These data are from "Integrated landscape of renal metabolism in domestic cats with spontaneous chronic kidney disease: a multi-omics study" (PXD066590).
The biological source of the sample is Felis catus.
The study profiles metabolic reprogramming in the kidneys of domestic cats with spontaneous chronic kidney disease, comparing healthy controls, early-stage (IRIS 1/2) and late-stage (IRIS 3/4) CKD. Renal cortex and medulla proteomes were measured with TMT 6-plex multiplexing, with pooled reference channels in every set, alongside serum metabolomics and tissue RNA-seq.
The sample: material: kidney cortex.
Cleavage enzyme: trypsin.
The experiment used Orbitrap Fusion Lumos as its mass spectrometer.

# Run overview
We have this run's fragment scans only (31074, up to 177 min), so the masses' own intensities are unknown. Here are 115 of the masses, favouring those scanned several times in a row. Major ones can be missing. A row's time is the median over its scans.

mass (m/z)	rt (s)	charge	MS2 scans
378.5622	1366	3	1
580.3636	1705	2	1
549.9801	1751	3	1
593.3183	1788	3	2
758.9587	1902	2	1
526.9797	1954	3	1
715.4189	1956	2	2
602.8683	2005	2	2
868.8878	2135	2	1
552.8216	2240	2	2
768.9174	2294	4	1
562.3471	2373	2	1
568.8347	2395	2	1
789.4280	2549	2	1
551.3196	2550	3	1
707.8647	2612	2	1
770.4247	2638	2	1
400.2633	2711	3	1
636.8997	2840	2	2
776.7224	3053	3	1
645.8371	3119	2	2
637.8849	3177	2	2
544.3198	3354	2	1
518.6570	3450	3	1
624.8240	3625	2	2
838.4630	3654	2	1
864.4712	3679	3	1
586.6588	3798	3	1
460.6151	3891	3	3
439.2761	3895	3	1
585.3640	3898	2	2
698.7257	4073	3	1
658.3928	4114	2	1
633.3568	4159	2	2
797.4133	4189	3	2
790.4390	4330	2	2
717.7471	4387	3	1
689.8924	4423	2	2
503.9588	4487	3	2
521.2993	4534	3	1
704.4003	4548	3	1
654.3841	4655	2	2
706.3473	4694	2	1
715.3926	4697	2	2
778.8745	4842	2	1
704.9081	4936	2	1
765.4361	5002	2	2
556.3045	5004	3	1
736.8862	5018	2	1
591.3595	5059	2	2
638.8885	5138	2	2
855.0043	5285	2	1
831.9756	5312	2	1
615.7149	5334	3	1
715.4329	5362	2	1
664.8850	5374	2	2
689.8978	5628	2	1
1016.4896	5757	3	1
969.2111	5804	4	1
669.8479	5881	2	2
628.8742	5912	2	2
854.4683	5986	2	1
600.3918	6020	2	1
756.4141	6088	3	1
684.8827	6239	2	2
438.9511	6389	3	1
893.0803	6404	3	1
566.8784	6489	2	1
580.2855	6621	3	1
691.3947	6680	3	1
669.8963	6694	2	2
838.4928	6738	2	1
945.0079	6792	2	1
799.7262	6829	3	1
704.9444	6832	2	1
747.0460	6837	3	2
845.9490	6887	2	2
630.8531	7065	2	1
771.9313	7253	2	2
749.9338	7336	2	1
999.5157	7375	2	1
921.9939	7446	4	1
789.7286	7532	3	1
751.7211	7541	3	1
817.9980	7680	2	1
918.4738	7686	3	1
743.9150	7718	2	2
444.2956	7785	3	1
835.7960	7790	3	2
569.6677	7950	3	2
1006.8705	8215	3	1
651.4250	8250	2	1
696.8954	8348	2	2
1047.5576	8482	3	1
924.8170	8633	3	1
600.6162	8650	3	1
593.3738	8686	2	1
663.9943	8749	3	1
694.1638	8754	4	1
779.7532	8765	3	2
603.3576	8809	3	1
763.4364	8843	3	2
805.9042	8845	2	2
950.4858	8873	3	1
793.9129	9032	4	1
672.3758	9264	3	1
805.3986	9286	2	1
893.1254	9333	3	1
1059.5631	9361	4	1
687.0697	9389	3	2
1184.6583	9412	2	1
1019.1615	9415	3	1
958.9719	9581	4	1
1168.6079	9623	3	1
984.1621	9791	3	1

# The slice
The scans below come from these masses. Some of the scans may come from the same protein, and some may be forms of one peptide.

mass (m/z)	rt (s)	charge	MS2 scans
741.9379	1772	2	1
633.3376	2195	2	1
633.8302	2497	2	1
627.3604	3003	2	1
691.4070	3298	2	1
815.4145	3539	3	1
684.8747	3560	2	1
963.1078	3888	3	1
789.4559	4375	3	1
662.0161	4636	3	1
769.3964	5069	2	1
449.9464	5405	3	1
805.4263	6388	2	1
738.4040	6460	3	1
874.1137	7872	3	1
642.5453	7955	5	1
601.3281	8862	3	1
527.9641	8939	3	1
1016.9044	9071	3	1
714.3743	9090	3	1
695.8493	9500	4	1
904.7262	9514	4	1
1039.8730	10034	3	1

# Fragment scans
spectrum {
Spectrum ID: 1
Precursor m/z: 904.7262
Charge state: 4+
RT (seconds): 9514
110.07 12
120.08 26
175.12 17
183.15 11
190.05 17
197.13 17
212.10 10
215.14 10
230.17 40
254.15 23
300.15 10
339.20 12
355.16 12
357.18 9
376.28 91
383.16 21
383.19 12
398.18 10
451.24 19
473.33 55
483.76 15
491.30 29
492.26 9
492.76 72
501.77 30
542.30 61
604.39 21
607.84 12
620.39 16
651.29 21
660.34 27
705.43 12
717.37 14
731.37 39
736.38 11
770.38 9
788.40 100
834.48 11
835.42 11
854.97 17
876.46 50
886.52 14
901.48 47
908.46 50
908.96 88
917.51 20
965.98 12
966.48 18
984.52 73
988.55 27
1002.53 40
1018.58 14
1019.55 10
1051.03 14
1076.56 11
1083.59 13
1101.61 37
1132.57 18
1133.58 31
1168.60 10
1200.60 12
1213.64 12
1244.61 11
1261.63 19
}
Peaks accounted for: 376.28: y1 | 491.30: y2 | 604.39: y3 | 705.43: y4 | 834.48: y5 | 717.37: y10++ | 908.46: y14++ | 965.98: y15++ | 1051.03: y17++ | 1200.60: y20++ | 660.34: b4 | 731.37: b5 | 788.40: b6 | 901.48: b7 | 1002.53: b8 | 1101.61: b9 | 917.51: y6-CH4SO | 988.55: y7-CH4SO | 876.46: y14-CH4SO++ | 1168.60: y20-CH4SO++ | 770.38: b6-H2O | 984.52: b8-H2O | 1083.59: b9-H2O | 197.13: internal IT-H2O | 215.14: internal IT | 300.15: internal IGE | 357.18: internal DAGI | 383.19: internal GLDP | 651.29: internal PGLDHM | 110.07: imm. H | 230.17: tag ion | 908.96: y14++ iso1 | 966.48: y15++ iso1
ID: (tmt)-SVEDAGITVIGELGLDPGLDHMLAM(ox)ETIDK(tmt) as its M+2 isotope
How sure: likely, 80%
Competing matches: (tmt)-SVEDAGITVIGELGLDPGLDHM(ox)LAMETIDK(tmt) as its M+2 isotope [long shot, 20%]

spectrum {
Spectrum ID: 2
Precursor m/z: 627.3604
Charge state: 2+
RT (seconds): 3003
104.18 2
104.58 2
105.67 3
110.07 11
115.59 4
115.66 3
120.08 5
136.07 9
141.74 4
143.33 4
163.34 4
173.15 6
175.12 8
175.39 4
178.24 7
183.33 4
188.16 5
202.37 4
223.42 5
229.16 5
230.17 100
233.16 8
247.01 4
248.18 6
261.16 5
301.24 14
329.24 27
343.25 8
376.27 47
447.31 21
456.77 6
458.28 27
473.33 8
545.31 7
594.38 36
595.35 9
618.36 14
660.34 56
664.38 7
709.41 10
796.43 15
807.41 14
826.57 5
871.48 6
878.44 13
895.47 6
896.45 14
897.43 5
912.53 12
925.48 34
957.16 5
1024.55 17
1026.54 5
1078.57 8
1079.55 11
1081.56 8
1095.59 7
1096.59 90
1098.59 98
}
Peaks accounted for: 376.27: y1 | 447.31: y2 | 594.38: y3 | 709.41: y4 | 796.43: y5 | 925.48: y6 | 329.24: b1 | 458.28: b2 | 545.31: b3 | 660.34: b4 | 807.41: b5 | 878.44: b6 | 301.24: a1 | 618.36: prec-H2O++ | 120.08: imm. F | 230.17: tag ion
ID: (tmt)-VESDFAK(tmt)
How sure: near certain, 99%
Competing matches: n/a

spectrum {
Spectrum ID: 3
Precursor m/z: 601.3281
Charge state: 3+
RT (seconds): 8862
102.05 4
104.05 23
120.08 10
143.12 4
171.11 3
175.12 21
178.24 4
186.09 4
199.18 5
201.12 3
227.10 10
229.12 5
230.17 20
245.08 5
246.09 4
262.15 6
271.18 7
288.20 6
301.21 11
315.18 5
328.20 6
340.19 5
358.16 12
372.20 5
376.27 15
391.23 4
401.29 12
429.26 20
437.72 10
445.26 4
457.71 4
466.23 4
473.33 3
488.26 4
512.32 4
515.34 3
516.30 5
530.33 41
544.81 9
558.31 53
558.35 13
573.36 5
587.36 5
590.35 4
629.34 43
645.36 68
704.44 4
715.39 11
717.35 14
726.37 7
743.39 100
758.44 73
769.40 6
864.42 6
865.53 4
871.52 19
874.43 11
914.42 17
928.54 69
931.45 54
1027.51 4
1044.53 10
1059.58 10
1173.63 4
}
Peaks accounted for: 175.12: y1 | 288.20: y2 | 401.29: y3 | 530.33: y4 | 645.36: y5 | 758.44: y6 | 871.52: y7 | 928.54: y8 | 1059.58: y9 | 1173.63: y10 | 301.21: b1 | 429.26: b2 | 558.31: b3 | 629.34: b4 | 743.39: b5 | 874.43: b6 | 931.45: b7 | 1044.53: b8 | 271.18: y2-NH3 | 512.32: y4-H2O | 914.42: b7-NH3 | 1027.51: b8-NH3 | 715.39: a5 | 143.12: internal GL-CO | 171.11: internal GL | 186.09: internal AN | 201.12: internal LD-CO | 229.12: internal LD | 245.08: internal DE | 246.09: internal NM | 358.16: internal LDE | 102.05: imm. E | 104.05: imm. M | 230.17: tag ion
ID: (tmt)-AQEANMGLLDEILR
How sure: near certain, 99%
Competing matches: n/a

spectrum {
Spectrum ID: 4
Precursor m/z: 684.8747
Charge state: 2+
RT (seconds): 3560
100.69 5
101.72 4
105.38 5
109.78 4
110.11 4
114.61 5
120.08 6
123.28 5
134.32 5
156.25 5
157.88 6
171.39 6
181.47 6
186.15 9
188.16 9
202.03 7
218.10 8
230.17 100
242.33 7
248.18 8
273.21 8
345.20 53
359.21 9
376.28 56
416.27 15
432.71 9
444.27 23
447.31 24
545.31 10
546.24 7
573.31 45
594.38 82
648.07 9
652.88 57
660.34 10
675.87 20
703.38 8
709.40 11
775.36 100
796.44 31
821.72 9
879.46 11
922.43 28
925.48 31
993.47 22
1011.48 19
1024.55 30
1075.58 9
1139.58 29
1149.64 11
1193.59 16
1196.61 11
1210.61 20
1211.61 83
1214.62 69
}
Relative to scan 2, the neutral mass is about 115.03 Da heavier. Recurring here: scan 2's y1, y2, y3, y4, y5 and y6. Moved by the same mass: that scan's b1 to 444.27 (b2 here), b2 to 573.31 (b3 here), b3 to 660.34 (b4 here), b4 to 775.36 (b5 here), b5 to 922.43 (b6 here).
Peaks accounted for: 376.28: y1 | 447.31: y2 | 594.38: y3 | 709.40: y4 | 796.44: y5 | 925.48: y6 | 1024.55: y7 | 345.20: b1 | 444.27: b2 | 573.31: b3 | 660.34: b4 | 775.36: b5 | 922.43: b6 | 993.47: b7 | 416.27: a2 | 545.31: a3 | 675.87: prec-H2O++ | 120.08: imm. F | 230.17: tag ion
ID: (tmt)-DVESDFAK(tmt)
How sure: near certain, 99%
Competing matches: n/a

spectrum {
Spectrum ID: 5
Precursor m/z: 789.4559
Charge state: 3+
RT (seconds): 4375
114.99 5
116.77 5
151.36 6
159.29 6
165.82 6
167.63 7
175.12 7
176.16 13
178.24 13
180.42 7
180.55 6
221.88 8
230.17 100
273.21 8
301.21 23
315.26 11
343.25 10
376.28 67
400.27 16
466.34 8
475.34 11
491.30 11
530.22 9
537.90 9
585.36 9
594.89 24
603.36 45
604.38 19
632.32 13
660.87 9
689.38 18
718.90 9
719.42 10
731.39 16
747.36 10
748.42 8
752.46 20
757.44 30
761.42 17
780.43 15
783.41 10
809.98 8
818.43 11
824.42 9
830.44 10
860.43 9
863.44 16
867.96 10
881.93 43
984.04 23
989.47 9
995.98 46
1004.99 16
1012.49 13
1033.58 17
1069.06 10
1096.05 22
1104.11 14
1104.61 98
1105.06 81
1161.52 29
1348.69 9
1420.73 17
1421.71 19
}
Peaks accounted for: 376.28: y1 | 475.34: y2 | 466.34: y4++ | 594.89: y7++ | 752.46: y10++ | 984.04: y14++ | 1033.58: y15++ | 301.21: b1 | 400.27: b2 | 585.36: b4 | 748.42: b5 | 863.44: b6 | 731.39: b5-NH3 | 273.21: a1 | 230.17: tag ion
ID: (tmt)-AVANYDSVEAGEK(tmt)VVK(tmt)
How sure: near certain, 99%
Competing matches: n/a
Further peaks fit a co-eluting peptide: (tmt)-LC(cam)EVEEGDK(tmt)EDIDK(tmt), charge 3, m/z 789.42; its peaks: 491.30: y2 | 604.38: y3 | 632.32: b3 | 719.42: y4 | 860.43: b5 | 1161.52: b8

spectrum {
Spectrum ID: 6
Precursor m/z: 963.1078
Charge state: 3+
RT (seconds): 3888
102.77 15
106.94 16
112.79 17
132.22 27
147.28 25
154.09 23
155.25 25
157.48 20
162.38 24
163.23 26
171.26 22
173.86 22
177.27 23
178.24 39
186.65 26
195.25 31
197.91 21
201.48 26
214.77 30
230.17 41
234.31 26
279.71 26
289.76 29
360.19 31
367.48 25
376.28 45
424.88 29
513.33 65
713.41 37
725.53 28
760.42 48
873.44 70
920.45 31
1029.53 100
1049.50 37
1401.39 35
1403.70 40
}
Peaks accounted for: 376.28: y1 | 513.33: y2 | 713.41: y4 | 873.44: y5 | 1029.53: y7 | 1403.70: y10 | 760.42: b5 | 920.45: b6 | 1049.50: b7 | 230.17: tag ion
ID: (tmt)-FQGPTC(cam)EM(ox)C(cam)QTC(cam)LGVC(cam)AEHK(tmt)
How sure: very likely, 90%
Competing matches: n/a

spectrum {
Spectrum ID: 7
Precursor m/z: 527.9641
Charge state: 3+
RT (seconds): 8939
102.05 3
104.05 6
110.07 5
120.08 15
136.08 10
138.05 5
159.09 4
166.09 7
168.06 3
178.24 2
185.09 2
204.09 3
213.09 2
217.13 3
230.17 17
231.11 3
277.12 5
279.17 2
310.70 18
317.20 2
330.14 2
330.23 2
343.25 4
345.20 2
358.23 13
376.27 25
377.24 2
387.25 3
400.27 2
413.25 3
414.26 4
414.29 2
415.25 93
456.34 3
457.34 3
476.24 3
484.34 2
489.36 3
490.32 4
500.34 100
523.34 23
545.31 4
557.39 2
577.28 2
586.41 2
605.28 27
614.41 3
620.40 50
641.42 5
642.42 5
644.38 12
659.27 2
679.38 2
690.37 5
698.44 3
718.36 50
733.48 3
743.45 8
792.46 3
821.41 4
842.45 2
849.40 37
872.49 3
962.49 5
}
Peaks accounted for: 376.27: y1 | 523.34: y2 | 620.40: y3 | 310.70: y3++ | 733.48: y4 | 345.20: b1 | 476.24: b2 | 605.28: b3 | 718.36: b4 | 849.40: b5 | 962.49: b6 | 545.31: y7-NH3++ | 317.20: a1 | 577.28: a3 | 690.37: a4 | 821.41: a5 | 102.05: imm. E | 104.05: imm. M | 120.08: imm. F | 230.17: tag ion
ID: (tmt)-DMELMLPFK(tmt)
How sure: near certain, 99%
Competing matches: n/a

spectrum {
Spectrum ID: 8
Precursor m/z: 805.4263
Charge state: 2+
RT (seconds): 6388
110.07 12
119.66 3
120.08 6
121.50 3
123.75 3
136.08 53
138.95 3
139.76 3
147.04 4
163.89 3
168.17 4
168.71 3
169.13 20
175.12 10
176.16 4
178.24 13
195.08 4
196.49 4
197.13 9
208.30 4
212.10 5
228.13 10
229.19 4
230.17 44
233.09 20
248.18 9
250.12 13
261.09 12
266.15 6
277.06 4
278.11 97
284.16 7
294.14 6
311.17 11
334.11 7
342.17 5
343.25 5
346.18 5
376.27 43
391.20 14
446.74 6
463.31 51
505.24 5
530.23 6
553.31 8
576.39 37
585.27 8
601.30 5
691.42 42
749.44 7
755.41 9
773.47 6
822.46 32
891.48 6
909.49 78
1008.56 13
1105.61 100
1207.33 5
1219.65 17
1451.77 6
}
Peaks accounted for: 376.27: y1 | 463.31: y2 | 576.39: y3 | 691.42: y4 | 822.46: y5 | 909.49: y6 | 1008.56: y7 | 1105.61: y8 | 553.31: y8++ | 1219.65: y9 | 278.11: b2 | 391.20: b3 | 505.24: b4 | 891.48: y6-H2O | 446.74: y6-NH3++ | 261.09: b2-NH3 | 585.27: b5-NH3 | 250.12: a2 | 169.13: internal PV-CO | 197.13: internal PV | 212.10: internal NP | 228.13: internal NI | 266.15: internal PVS-H2O | 284.16: internal PVS | 311.17: internal NPV | 334.11: internal SMD | 342.17: internal NIN | 530.23: internal PVSMD | 136.08: imm. Y | 230.17: tag ion
ID: YNINPVSMDISK(tmt)
How sure: near certain, 99%
Competing matches: n/a

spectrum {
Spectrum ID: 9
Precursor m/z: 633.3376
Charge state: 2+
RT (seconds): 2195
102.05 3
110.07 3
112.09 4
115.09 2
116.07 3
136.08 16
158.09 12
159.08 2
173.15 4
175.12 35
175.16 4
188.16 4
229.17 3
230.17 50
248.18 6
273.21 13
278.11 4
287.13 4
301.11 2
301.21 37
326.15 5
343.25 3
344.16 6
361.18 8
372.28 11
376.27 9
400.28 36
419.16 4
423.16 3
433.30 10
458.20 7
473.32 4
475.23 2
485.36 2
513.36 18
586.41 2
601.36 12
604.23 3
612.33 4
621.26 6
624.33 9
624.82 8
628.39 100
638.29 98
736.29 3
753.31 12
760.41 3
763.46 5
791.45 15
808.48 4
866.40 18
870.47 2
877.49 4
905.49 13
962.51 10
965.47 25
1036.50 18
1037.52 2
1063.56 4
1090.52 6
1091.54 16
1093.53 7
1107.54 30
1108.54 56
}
Peaks accounted for: 175.12: y1 | 361.18: y3 | 475.23: y4 | 638.29: y5 | 753.31: y6 | 866.40: y7 | 965.47: y8 | 301.21: b1 | 400.28: b2 | 513.36: b3 | 628.39: b4 | 791.45: b5 | 905.49: b6 | 962.51: b7 | 158.09: y1-NH3 | 287.13: y2-NH3 | 344.16: y3-NH3 | 458.20: y4-NH3 | 621.26: y5-NH3 | 736.29: y6-NH3 | 273.21: a1 | 372.28: a2 | 485.36: a3 | 763.46: a5 | 877.49: a6 | 624.33: prec-H2O++ | 624.82: prec-NH3++ | 278.11: internal YN | 301.11: internal NGE | 102.05: imm. E | 112.09: imm. R-NH3 | 136.08: imm. Y | 230.17: tag ion
ID: (tmt)-AVIDYNGER
How sure: near certain, 99%
Competing matches: n/a

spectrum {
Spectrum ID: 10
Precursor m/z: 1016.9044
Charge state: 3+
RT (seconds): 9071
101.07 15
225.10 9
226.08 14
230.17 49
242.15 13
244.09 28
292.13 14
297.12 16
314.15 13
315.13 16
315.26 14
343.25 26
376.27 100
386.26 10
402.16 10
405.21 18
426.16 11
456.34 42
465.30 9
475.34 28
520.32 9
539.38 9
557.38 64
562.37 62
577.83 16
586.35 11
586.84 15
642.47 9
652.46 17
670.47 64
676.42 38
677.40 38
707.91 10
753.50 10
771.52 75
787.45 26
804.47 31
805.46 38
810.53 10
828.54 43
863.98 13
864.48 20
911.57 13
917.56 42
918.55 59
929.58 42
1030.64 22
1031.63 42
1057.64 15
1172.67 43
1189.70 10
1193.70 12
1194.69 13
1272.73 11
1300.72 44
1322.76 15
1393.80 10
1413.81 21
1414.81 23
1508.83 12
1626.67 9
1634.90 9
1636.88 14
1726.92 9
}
Peaks accounted for: 376.27: y1 | 475.34: y2 | 562.37: y3 | 676.42: y4 | 804.47: y5 | 917.56: y6 | 1030.64: y7 | 1193.70: y8 | 1322.76: y9 | 1393.80: y10 | 343.25: b1 | 456.34: b2 | 557.38: b3 | 670.47: b4 | 771.52: b5 | 828.54: b6 | 929.58: b7 | 1057.64: b8 | 1172.67: b9 | 1300.72: b10 | 1413.81: b11 | 787.45: y5-NH3 | 539.38: b3-H2O | 652.46: b4-H2O | 753.50: b5-H2O | 810.53: b6-H2O | 911.57: b7-H2O | 315.26: a1 | 642.47: a4 | 1272.73: a10 | 242.15: internal QI | 244.09: internal QD | 314.15: internal QNA | 315.13: internal NAQ(deam) | 402.16: internal GTQD | 101.07: imm. Q | 230.17: tag ion | 1414.81: b11 iso1
ID: (tmt)-IITITGTQDQIQNAQ(deam)YLLQNSVK(tmt)
How sure: toss-up, 50%
Competing matches: (tmt)-IITITGTQDQIQNAQYLLQN(deam)SVK(tmt) [long shot, 30%]; (tmt)-IITITGTQDQIQNAQYLLQ(deam)NSVK(tmt) [long shot, 10%]

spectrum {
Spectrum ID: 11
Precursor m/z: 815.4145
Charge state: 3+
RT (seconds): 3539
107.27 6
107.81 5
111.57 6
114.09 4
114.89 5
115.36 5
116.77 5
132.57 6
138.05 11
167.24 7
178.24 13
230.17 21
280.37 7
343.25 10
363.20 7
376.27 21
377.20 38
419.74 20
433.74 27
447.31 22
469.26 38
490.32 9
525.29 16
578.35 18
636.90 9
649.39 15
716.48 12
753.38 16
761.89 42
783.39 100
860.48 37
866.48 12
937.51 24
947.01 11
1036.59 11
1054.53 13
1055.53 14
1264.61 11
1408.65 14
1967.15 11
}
Peaks accounted for: 376.27: y1 | 447.31: y2 | 578.35: y3 | 649.39: y4 | 860.48: y6 | 1264.61: y10 | 1408.65: y12 | 525.29: b3 | 753.38: b5 | 377.20: b5++ | 866.48: b6 | 433.74: b6++ | 937.51: b7 | 469.26: b7++ | 1036.59: b8 | 230.17: tag ion
ID: (tmt)-AHSPMIAVGSDDSSPNAMAK(tmt)
How sure: near certain, 99%
Competing matches: n/a

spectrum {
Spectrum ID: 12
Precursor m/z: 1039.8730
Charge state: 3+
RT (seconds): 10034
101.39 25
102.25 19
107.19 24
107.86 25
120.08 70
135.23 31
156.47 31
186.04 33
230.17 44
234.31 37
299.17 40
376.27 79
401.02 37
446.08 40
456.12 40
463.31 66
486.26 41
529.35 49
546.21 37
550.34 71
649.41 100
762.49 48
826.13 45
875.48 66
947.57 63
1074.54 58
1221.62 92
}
Peaks accounted for: 376.27: y1 | 463.31: y2 | 550.34: y3 | 649.41: y4 | 762.49: y5 | 947.57: y7 | 529.35: b3 | 1074.54: b8 | 1221.62: b9 | 299.17: internal LGQ | 120.08: imm. F | 230.17: tag ion
ID: (tmt)-TVVLSDDDFLGEFEC(cam)TLGQIVSSK(tmt)
How sure: very likely, 90%
Competing matches: n/a

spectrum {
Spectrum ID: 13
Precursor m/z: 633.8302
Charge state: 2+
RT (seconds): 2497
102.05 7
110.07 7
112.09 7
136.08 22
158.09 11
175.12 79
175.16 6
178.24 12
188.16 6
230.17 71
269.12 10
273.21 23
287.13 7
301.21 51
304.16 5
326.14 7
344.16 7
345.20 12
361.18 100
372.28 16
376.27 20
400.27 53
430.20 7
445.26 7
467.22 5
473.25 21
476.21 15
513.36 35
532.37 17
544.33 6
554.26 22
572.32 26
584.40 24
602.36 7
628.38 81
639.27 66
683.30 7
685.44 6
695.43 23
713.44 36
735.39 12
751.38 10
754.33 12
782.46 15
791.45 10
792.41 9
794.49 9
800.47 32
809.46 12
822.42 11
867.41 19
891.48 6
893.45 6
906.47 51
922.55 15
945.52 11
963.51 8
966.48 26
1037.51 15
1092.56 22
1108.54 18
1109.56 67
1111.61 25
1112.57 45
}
Relative to scan 9, the neutral mass is about 0.99 Da heavier. Shared peaks include scan 9's b1, b2, b3, b4, b5, y1 and y3. Moved by the same mass: that scan's b6 to 906.47, y4 to 476.21, y5 to 639.27.
Peaks accounted for: 175.12: y1 | 304.16: y2 | 361.18: y3 | 476.21: y4 | 639.27: y5 | 301.21: b1 | 400.27: b2 | 513.36: b3 | 628.38: b4 | 791.45: b5 | 906.47: b6 | 158.09: y1-NH3 | 287.13: y2-NH3 | 344.16: y3-NH3 | 273.21: a1 | 372.28: a2 | 102.05: imm. E | 112.09: imm. R-NH3 | 136.08: imm. Y | 230.17: tag ion
ID: (tmt)-AVIDYN(deam)GER
How sure: near certain, 99%
Competing matches: n/a

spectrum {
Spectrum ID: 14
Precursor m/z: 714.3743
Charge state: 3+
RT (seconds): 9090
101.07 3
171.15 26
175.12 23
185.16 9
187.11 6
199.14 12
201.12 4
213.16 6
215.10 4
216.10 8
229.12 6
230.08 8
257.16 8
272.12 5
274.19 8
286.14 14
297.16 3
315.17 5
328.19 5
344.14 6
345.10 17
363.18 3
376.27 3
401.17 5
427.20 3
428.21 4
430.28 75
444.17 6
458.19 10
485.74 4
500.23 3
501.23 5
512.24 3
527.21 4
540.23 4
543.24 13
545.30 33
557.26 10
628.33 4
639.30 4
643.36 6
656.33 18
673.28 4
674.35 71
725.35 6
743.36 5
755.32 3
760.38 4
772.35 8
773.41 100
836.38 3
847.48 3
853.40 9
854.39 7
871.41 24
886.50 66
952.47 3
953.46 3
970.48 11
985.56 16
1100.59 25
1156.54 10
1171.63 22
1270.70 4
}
Peaks accounted for: 175.12: y1 | 274.19: y2 | 430.28: y4 | 545.30: y5 | 674.35: y6 | 773.41: y7 | 886.50: y8 | 985.56: y9 | 1100.59: y10 | 1171.63: y11 | 1270.70: y12 | 199.14: b2 | 428.21: b4 | 543.24: b5 | 656.33: b6 | 743.36: b7 | 871.41: b8 | 970.48: b9 | 1156.54: b11 | 257.16: y2-NH3 | 639.30: b6-NH3 | 725.35: b7-H2O | 853.40: b8-H2O | 854.39: b8-NH3 | 952.47: b9-H2O | 953.46: b9-NH3 | 171.15: a2 | 628.33: a6 | 185.16: internal VL-CO | 187.11: internal DV-CO | 201.12: internal LS | 213.16: internal VL | 215.10: internal DV | 216.10: internal SQ | 229.12: internal DL | 230.08: internal ND | 272.12: internal DGV | 286.14: internal VAD | 297.16: internal SQV-H2O | 315.17: internal SQV | 328.19: internal DVL | 344.14: internal DDL | 345.10: internal NDD | 401.17: internal VEDG | 444.17: internal VNDD | 458.19: internal NDDL | 101.07: imm. Q
ID: VVNDDLSQVADVLVEDGVVR
How sure: near certain, 99%
Competing matches: n/a

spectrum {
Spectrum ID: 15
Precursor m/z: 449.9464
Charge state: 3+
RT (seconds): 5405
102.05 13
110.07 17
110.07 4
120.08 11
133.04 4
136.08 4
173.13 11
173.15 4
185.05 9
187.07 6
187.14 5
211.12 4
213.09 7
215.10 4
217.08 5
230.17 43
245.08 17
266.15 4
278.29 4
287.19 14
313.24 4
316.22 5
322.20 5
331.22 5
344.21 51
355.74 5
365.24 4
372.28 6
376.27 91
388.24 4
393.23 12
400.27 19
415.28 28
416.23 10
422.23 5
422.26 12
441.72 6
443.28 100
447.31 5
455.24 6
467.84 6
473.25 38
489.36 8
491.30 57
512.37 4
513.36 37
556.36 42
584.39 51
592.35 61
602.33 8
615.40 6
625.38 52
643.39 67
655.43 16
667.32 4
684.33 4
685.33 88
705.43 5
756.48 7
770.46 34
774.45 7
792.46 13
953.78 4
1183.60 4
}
Peaks accounted for: 376.27: y1 | 491.30: y2 | 592.35: y3 | 705.43: y4 | 792.46: y5 | 344.21: b1 | 443.28: b2 | 556.36: b3 | 643.39: b4 | 756.48: b5 | 774.45: y5-H2O | 625.38: b4-H2O | 316.22: a1 | 415.28: a2 | 615.40: a4 | 217.08: internal TD | 230.17: tag ion
ID: (tmt)-NVLSLTDK(tmt)
How sure: near certain, 99%
Competing matches: n/a

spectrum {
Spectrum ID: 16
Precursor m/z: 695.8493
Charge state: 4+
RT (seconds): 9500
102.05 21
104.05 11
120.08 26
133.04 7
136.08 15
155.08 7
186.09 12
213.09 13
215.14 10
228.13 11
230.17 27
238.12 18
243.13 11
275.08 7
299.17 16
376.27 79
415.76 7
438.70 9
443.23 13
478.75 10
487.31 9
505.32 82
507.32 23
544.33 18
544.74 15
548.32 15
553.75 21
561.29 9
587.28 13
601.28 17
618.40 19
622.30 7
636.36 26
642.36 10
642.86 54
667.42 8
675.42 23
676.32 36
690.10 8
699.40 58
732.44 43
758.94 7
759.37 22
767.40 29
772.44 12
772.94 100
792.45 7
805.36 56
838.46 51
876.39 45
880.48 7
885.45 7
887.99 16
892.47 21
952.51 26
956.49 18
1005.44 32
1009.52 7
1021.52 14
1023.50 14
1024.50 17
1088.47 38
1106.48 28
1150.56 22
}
Peaks accounted for: 376.27: y1 | 505.32: y2 | 618.40: y3 | 675.42: y4 | 732.44: y5 | 892.47: y6 | 1021.52: y7 | 1150.56: y8 | 561.29: b3 | 676.32: b4 | 805.36: b5 | 876.39: b6 | 1005.44: b7 | 1106.48: b8 | 487.31: y2-H2O | 1088.47: b8-H2O | 228.13: internal GGL | 275.08: internal C(cam)GG | 299.17: internal IAN | 102.05: imm. E | 104.05: imm. M | 133.04: imm. C(cam) | 230.17: tag ion
ID: (tmt)-MAEDEAETIANLIEEC(cam)GGLEK(tmt)
How sure: near certain, 99%
Competing matches: n/a

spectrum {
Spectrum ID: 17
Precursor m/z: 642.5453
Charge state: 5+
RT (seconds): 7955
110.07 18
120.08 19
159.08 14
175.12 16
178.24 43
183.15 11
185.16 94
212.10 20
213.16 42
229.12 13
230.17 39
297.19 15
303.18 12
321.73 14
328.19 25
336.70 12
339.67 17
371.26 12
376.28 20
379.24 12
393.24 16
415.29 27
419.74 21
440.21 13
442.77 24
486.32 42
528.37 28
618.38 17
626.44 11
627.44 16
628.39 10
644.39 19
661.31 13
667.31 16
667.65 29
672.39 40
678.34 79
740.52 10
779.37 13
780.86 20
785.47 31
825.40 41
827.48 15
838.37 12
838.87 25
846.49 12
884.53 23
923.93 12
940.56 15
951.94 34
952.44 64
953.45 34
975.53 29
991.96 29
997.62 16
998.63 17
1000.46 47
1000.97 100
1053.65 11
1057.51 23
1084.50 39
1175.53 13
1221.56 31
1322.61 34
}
Peaks accounted for: 175.12: y1 | 303.18: y3 | 678.34: y6 | 339.67: y6++ | 825.40: y7 | 953.45: y8 | 1084.50: y9 | 1221.56: y10 | 1322.61: y11 | 780.86: y13++ | 838.37: y14++ | 951.94: y17++ | 1000.46: y18++ | 667.31: y18+++ | 213.16: b2 | 328.19: b3 | 884.53: b7 | 442.77: b7++ | 997.62: b8 | 661.31: y6-NH3 | 991.96: y18-NH3++ | 185.16: a2 | 212.10: internal PGG | 229.12: internal LD | 415.29: internal GK(tmt) | 440.21: internal PGGID | 486.32: internal AGK(tmt) | 528.37: internal GK(tmt)L | 627.44: internal GK(tmt)LV | 110.07: imm. H | 120.08: imm. F | 230.17: tag ion | 667.65: y18+++ iso1 | 952.44: y17++ iso1 | 998.63: b8 iso1 | 1000.97: y18++ iso1
ID: VLDAAGK(tmt)LVLPGGIDTHTHMQFPFMGAR
How sure: near certain, 99%
Competing matches: n/a

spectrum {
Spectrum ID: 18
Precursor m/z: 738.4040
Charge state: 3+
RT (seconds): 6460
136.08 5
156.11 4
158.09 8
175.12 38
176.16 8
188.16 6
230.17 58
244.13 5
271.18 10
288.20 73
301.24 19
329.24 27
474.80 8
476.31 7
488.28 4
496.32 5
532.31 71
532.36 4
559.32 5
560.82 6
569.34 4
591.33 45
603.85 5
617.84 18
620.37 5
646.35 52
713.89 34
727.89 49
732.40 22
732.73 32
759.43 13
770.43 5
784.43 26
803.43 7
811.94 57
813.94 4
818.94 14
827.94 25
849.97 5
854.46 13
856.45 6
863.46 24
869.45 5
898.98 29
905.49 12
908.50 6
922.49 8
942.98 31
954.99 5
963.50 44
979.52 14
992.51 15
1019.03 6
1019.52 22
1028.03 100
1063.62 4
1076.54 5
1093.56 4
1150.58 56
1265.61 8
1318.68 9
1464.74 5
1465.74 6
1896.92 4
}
Peaks accounted for: 175.12: y1 | 288.20: y2 | 488.28: y4 | 559.32: y5 | 646.35: y6 | 759.43: y7 | 922.49: y8 | 979.52: y9 | 1093.56: y10 | 1150.58: y11 | 1265.61: y12 | 811.94: y13++ | 869.45: y14++ | 942.98: y15++ | 329.24: b1 | 476.31: b2 | 591.33: b3 | 474.80: b4++ | 1063.62: b5 | 532.31: b5++ | 560.82: b6++ | 617.84: b7++ | 727.89: b9++ | 784.43: b10++ | 827.94: b11++ | 863.46: b12++ | 898.98: b13++ | 963.50: b14++ | 158.09: y1-NH3 | 271.18: y2-NH3 | 1076.54: y10-NH3 | 803.43: y13-NH3++ | 818.94: b11-H2O++ | 854.46: b12-H2O++ | 954.99: b14-NH3++ | 301.24: a1 | 732.40: prec-H2O+++ | 732.73: prec-NH3+++ | 136.08: imm. Y | 230.17: tag ion
ID: (tmt)-VFDK(tmt)DGNGYISAAELR
How sure: near certain, 99%
Competing matches: n/a

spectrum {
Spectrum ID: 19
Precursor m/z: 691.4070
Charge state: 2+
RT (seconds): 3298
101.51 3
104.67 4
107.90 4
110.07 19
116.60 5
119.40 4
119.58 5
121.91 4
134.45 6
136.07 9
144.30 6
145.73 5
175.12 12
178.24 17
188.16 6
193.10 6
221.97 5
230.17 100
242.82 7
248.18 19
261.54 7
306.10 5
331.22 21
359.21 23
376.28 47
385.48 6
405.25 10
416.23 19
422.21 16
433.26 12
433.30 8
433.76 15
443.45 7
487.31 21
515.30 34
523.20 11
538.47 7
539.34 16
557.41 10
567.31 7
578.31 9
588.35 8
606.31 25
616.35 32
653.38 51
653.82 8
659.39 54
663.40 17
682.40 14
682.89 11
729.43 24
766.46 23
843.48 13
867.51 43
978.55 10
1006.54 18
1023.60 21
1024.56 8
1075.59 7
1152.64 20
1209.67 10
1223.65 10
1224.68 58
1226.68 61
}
Peaks accounted for: 376.28: y1 | 539.34: y2 | 653.38: y3 | 766.46: y4 | 867.51: y5 | 1023.60: y7 | 359.21: b1 | 416.23: b2 | 515.30: b3 | 616.35: b4 | 729.43: b5 | 843.48: b6 | 1006.54: b7 | 331.22: a1 | 487.31: a3 | 588.35: a4 | 978.55: a7 | 682.40: prec-H2O++ | 682.89: prec-NH3++ | 136.07: imm. Y | 230.17: tag ion
ID: (tmt)-EGVTINYK(tmt)
How sure: near certain, 99%
Competing matches: n/a

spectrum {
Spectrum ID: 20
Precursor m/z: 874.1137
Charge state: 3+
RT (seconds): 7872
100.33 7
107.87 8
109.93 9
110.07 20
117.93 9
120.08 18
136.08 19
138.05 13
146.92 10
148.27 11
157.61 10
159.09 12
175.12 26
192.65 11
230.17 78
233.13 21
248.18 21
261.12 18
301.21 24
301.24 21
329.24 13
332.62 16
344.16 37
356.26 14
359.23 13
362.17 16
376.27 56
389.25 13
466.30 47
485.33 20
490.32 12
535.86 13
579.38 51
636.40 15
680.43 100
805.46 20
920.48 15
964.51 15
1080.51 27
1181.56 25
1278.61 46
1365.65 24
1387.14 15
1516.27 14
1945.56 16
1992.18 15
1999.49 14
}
Peaks accounted for: 175.12: y1 | 805.46: y6 | 920.48: y7 | 1080.51: y8 | 1181.56: y9 | 1278.61: y10 | 1365.65: y11 | 329.24: b1 | 466.30: b2 | 579.38: b3 | 680.43: b4 | 389.25: b5++ | 301.24: a1 | 233.13: internal PY-CO | 261.12: internal PY | 344.16: internal TPY-H2O | 362.17: internal TPY | 110.07: imm. H | 120.08: imm. F | 136.08: imm. Y | 230.17: tag ion
ID: (tmt)-VHLTPYTVDSPTC(cam)DFLELQR
How sure: near certain, 99%
Competing matches: n/a

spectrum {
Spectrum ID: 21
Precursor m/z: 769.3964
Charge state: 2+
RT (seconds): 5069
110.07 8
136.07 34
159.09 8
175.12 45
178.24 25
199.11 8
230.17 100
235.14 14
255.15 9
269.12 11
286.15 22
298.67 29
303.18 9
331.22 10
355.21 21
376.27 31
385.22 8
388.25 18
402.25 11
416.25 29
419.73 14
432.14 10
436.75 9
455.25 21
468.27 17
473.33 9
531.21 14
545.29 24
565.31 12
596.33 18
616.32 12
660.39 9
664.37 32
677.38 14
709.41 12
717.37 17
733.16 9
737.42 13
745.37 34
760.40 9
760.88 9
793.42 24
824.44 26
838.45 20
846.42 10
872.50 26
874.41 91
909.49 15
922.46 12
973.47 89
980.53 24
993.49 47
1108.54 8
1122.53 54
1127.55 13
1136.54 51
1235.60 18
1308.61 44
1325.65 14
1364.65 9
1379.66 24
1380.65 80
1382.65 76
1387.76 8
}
Peaks accounted for: 175.12: y1 | 303.18: y2 | 402.25: y3 | 565.31: y4 | 664.37: y5 | 793.42: y6 | 922.46: y7 | 993.49: y8 | 1122.53: y9 | 416.25: b1 | 545.29: b2 | 616.32: b3 | 745.37: b4 | 874.41: b5 | 973.47: b6 | 1136.54: b7 | 1235.60: b8 | 286.15: y2-NH3 | 385.22: y3-NH3 | 388.25: a1 | 717.37: a4 | 846.42: a5 | 1108.54: a7 | 760.88: prec-NH3++ | 136.07: imm. Y | 159.09: imm. W | 230.17: tag ion
ID: (tmt)-WEAEEVYVQR
How sure: near certain, 99%
Competing matches: n/a

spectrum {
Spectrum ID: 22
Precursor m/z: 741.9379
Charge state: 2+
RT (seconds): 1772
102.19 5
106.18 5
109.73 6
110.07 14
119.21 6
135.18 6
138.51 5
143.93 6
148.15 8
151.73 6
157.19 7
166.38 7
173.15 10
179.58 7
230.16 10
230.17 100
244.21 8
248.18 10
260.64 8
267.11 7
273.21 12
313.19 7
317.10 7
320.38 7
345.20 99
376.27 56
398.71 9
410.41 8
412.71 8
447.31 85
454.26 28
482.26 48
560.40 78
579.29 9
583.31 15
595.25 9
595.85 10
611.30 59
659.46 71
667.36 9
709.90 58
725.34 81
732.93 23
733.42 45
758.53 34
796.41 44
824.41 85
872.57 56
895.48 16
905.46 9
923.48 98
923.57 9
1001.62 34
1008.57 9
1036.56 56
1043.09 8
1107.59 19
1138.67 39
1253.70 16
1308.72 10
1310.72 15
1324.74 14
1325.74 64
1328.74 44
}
Peaks accounted for: 376.27: y1 | 447.31: y2 | 560.40: y3 | 659.46: y4 | 758.53: y5 | 872.57: y6 | 1001.62: y7 | 1138.67: y8 | 345.20: b1 | 482.26: b2 | 611.30: b3 | 725.34: b4 | 824.41: b5 | 412.71: b5++ | 923.48: b6 | 1036.56: b7 | 1107.59: b8 | 905.46: b6-H2O | 454.26: a2 | 583.31: a3 | 796.41: a5 | 895.48: a6 | 1008.57: a7 | 732.93: prec-H2O++ | 733.42: prec-NH3++ | 267.11: internal HE | 313.19: internal NVV | 110.07: imm. H | 230.17: tag ion
ID: (tmt)-DHENVVIAK(tmt)
How sure: near certain, 99%
Competing matches: n/a

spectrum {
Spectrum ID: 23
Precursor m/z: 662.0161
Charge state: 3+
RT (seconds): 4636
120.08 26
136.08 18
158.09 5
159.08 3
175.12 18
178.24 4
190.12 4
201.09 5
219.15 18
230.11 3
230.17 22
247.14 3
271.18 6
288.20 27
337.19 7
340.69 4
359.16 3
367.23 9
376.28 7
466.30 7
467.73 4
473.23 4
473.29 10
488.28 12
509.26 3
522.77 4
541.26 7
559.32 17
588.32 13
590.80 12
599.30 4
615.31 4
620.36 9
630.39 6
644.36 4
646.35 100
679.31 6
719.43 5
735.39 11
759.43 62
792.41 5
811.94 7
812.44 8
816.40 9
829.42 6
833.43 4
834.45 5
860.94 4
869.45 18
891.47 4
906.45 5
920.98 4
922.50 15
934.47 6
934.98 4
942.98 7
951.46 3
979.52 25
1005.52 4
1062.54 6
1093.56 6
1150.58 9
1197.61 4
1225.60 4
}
Against scan 18, this peptide measures about 229.16 Da lighter. Shared peaks include scan 18's y7, y8, y9, y10, y11, y13++, y14++ and y15++. Moved by the same mass: scan 18's b2 to 247.14, b5 to 834.45.
Peaks accounted for: 175.12: y1 | 288.20: y2 | 488.28: y4 | 559.32: y5 | 646.35: y6 | 759.43: y7 | 922.50: y8 | 979.52: y9 | 1093.56: y10 | 1150.58: y11 | 811.94: y13++ | 869.45: y14++ | 942.98: y15++ | 247.14: b2 | 719.43: b4 | 834.45: b5 | 891.47: b6 | 1005.52: b7 | 1062.54: b8 | 1225.60: b9 | 158.09: y1-NH3 | 271.18: y2-NH3 | 860.94: y14-NH3++ | 934.47: y15-NH3++ | 522.77: b8-H2O++ | 219.15: a2 | 1197.61: a9 | 159.08: internal SA | 201.09: internal AE | 230.11: internal SAA | 359.16: internal SAAE | 473.29: internal DK(tmt) | 588.32: internal DK(tmt)D | 620.36: internal FDK(tmt) | 644.36: internal K(tmt)DGN | 735.39: internal FDK(tmt)D | 120.08: imm. F | 136.08: imm. Y | 230.17: tag ion | 812.44: y13++ iso1
ID: VFDK(tmt)DGNGYISAAELR
How sure: near certain, 99%
Competing matches: n/a

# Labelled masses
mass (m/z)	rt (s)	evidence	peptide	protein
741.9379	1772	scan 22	(tmt)-DHENVVIAK(tmt)	P4HB
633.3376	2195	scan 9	(tmt)-AVIDYNGER	P4HB
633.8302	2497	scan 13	(tmt)-AVIDYN(deam)GER	P4HB
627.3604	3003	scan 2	(tmt)-VESDFAK(tmt)	P4HB
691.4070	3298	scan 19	(tmt)-EGVTINYK(tmt)	a variant or close relative of ITGB1
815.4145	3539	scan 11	(tmt)-AHSPMIAVGSDDSSPNAMAK(tmt)	SEH1L
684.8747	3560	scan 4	(tmt)-DVESDFAK(tmt)	P4HB
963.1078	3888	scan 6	(tmt)-FQGPTC(cam)EM(ox)C(cam)QTC(cam)LGVC(cam)AEHK(tmt)	ITGB1
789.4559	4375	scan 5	(tmt)-AVANYDSVEAGEK(tmt)VVK(tmt)	HSD17B4
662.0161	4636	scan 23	VFDK(tmt)DGNGYISAAELR	NFYB
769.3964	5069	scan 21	(tmt)-WEAEEVYVQR	AZGP1
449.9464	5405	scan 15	(tmt)-NVLSLTDK(tmt)	ITGB1
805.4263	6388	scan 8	YNINPVSMDISK(tmt)	AASS
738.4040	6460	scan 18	(tmt)-VFDK(tmt)DGNGYISAAELR	NFYB
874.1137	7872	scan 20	(tmt)-VHLTPYTVDSPTC(cam)DFLELQR	CCAR2
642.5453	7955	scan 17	VLDAAGK(tmt)LVLPGGIDTHTHMQFPFMGAR	DPYS
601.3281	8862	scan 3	(tmt)-AQEANMGLLDEILR	AASS
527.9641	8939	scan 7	(tmt)-DMELMLPFK(tmt)	EPHX1
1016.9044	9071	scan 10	(tmt)-IITITGTQDQIQNAQ(deam)YLLQNSVK(tmt) (site uncertain)	HNRNPK
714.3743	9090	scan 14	VVNDDLSQVADVLVEDGVVR	DPYS
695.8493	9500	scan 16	(tmt)-MAEDEAETIANLIEEC(cam)GGLEK(tmt)	KPNA4
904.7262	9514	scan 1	(tmt)-SVEDAGITVIGELGLDPGLDHMLAM(ox)ETIDK(tmt) as its M+2 isotope (site uncertain)	AASS
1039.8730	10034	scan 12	(tmt)-TVVLSDDDFLGEFEC(cam)TLGQIVSSK(tmt)	CPNE3

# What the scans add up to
- Scans 1, 3 and 8: 3 peptides of Saccharopine dehydrogenase (NAD(+), L-glutamate-forming) (AASS, A0ABI7W0N0). These scans cover residues 188-201, 597-608 and 662-691 of its 999 residues.
- Scans 2, 4, 9, 13 and 22: 4 peptides of Protein disulfide-isomerase (P4HB, A0ABI7YP54). These scans cover residues 165-172, 418-426 and 455-463 of its 510 residues.
- Scans 6, 15 and 19: 3 peptides of Integrin beta-1 (ITGB1, P53713) or of its close relatives.
- Scans 14 and 17: 2 peptides of Dihydropyrimidinase (DPYS, I4DDA6). These scans cover residues 14-33 and 51-78 of its 519 residues.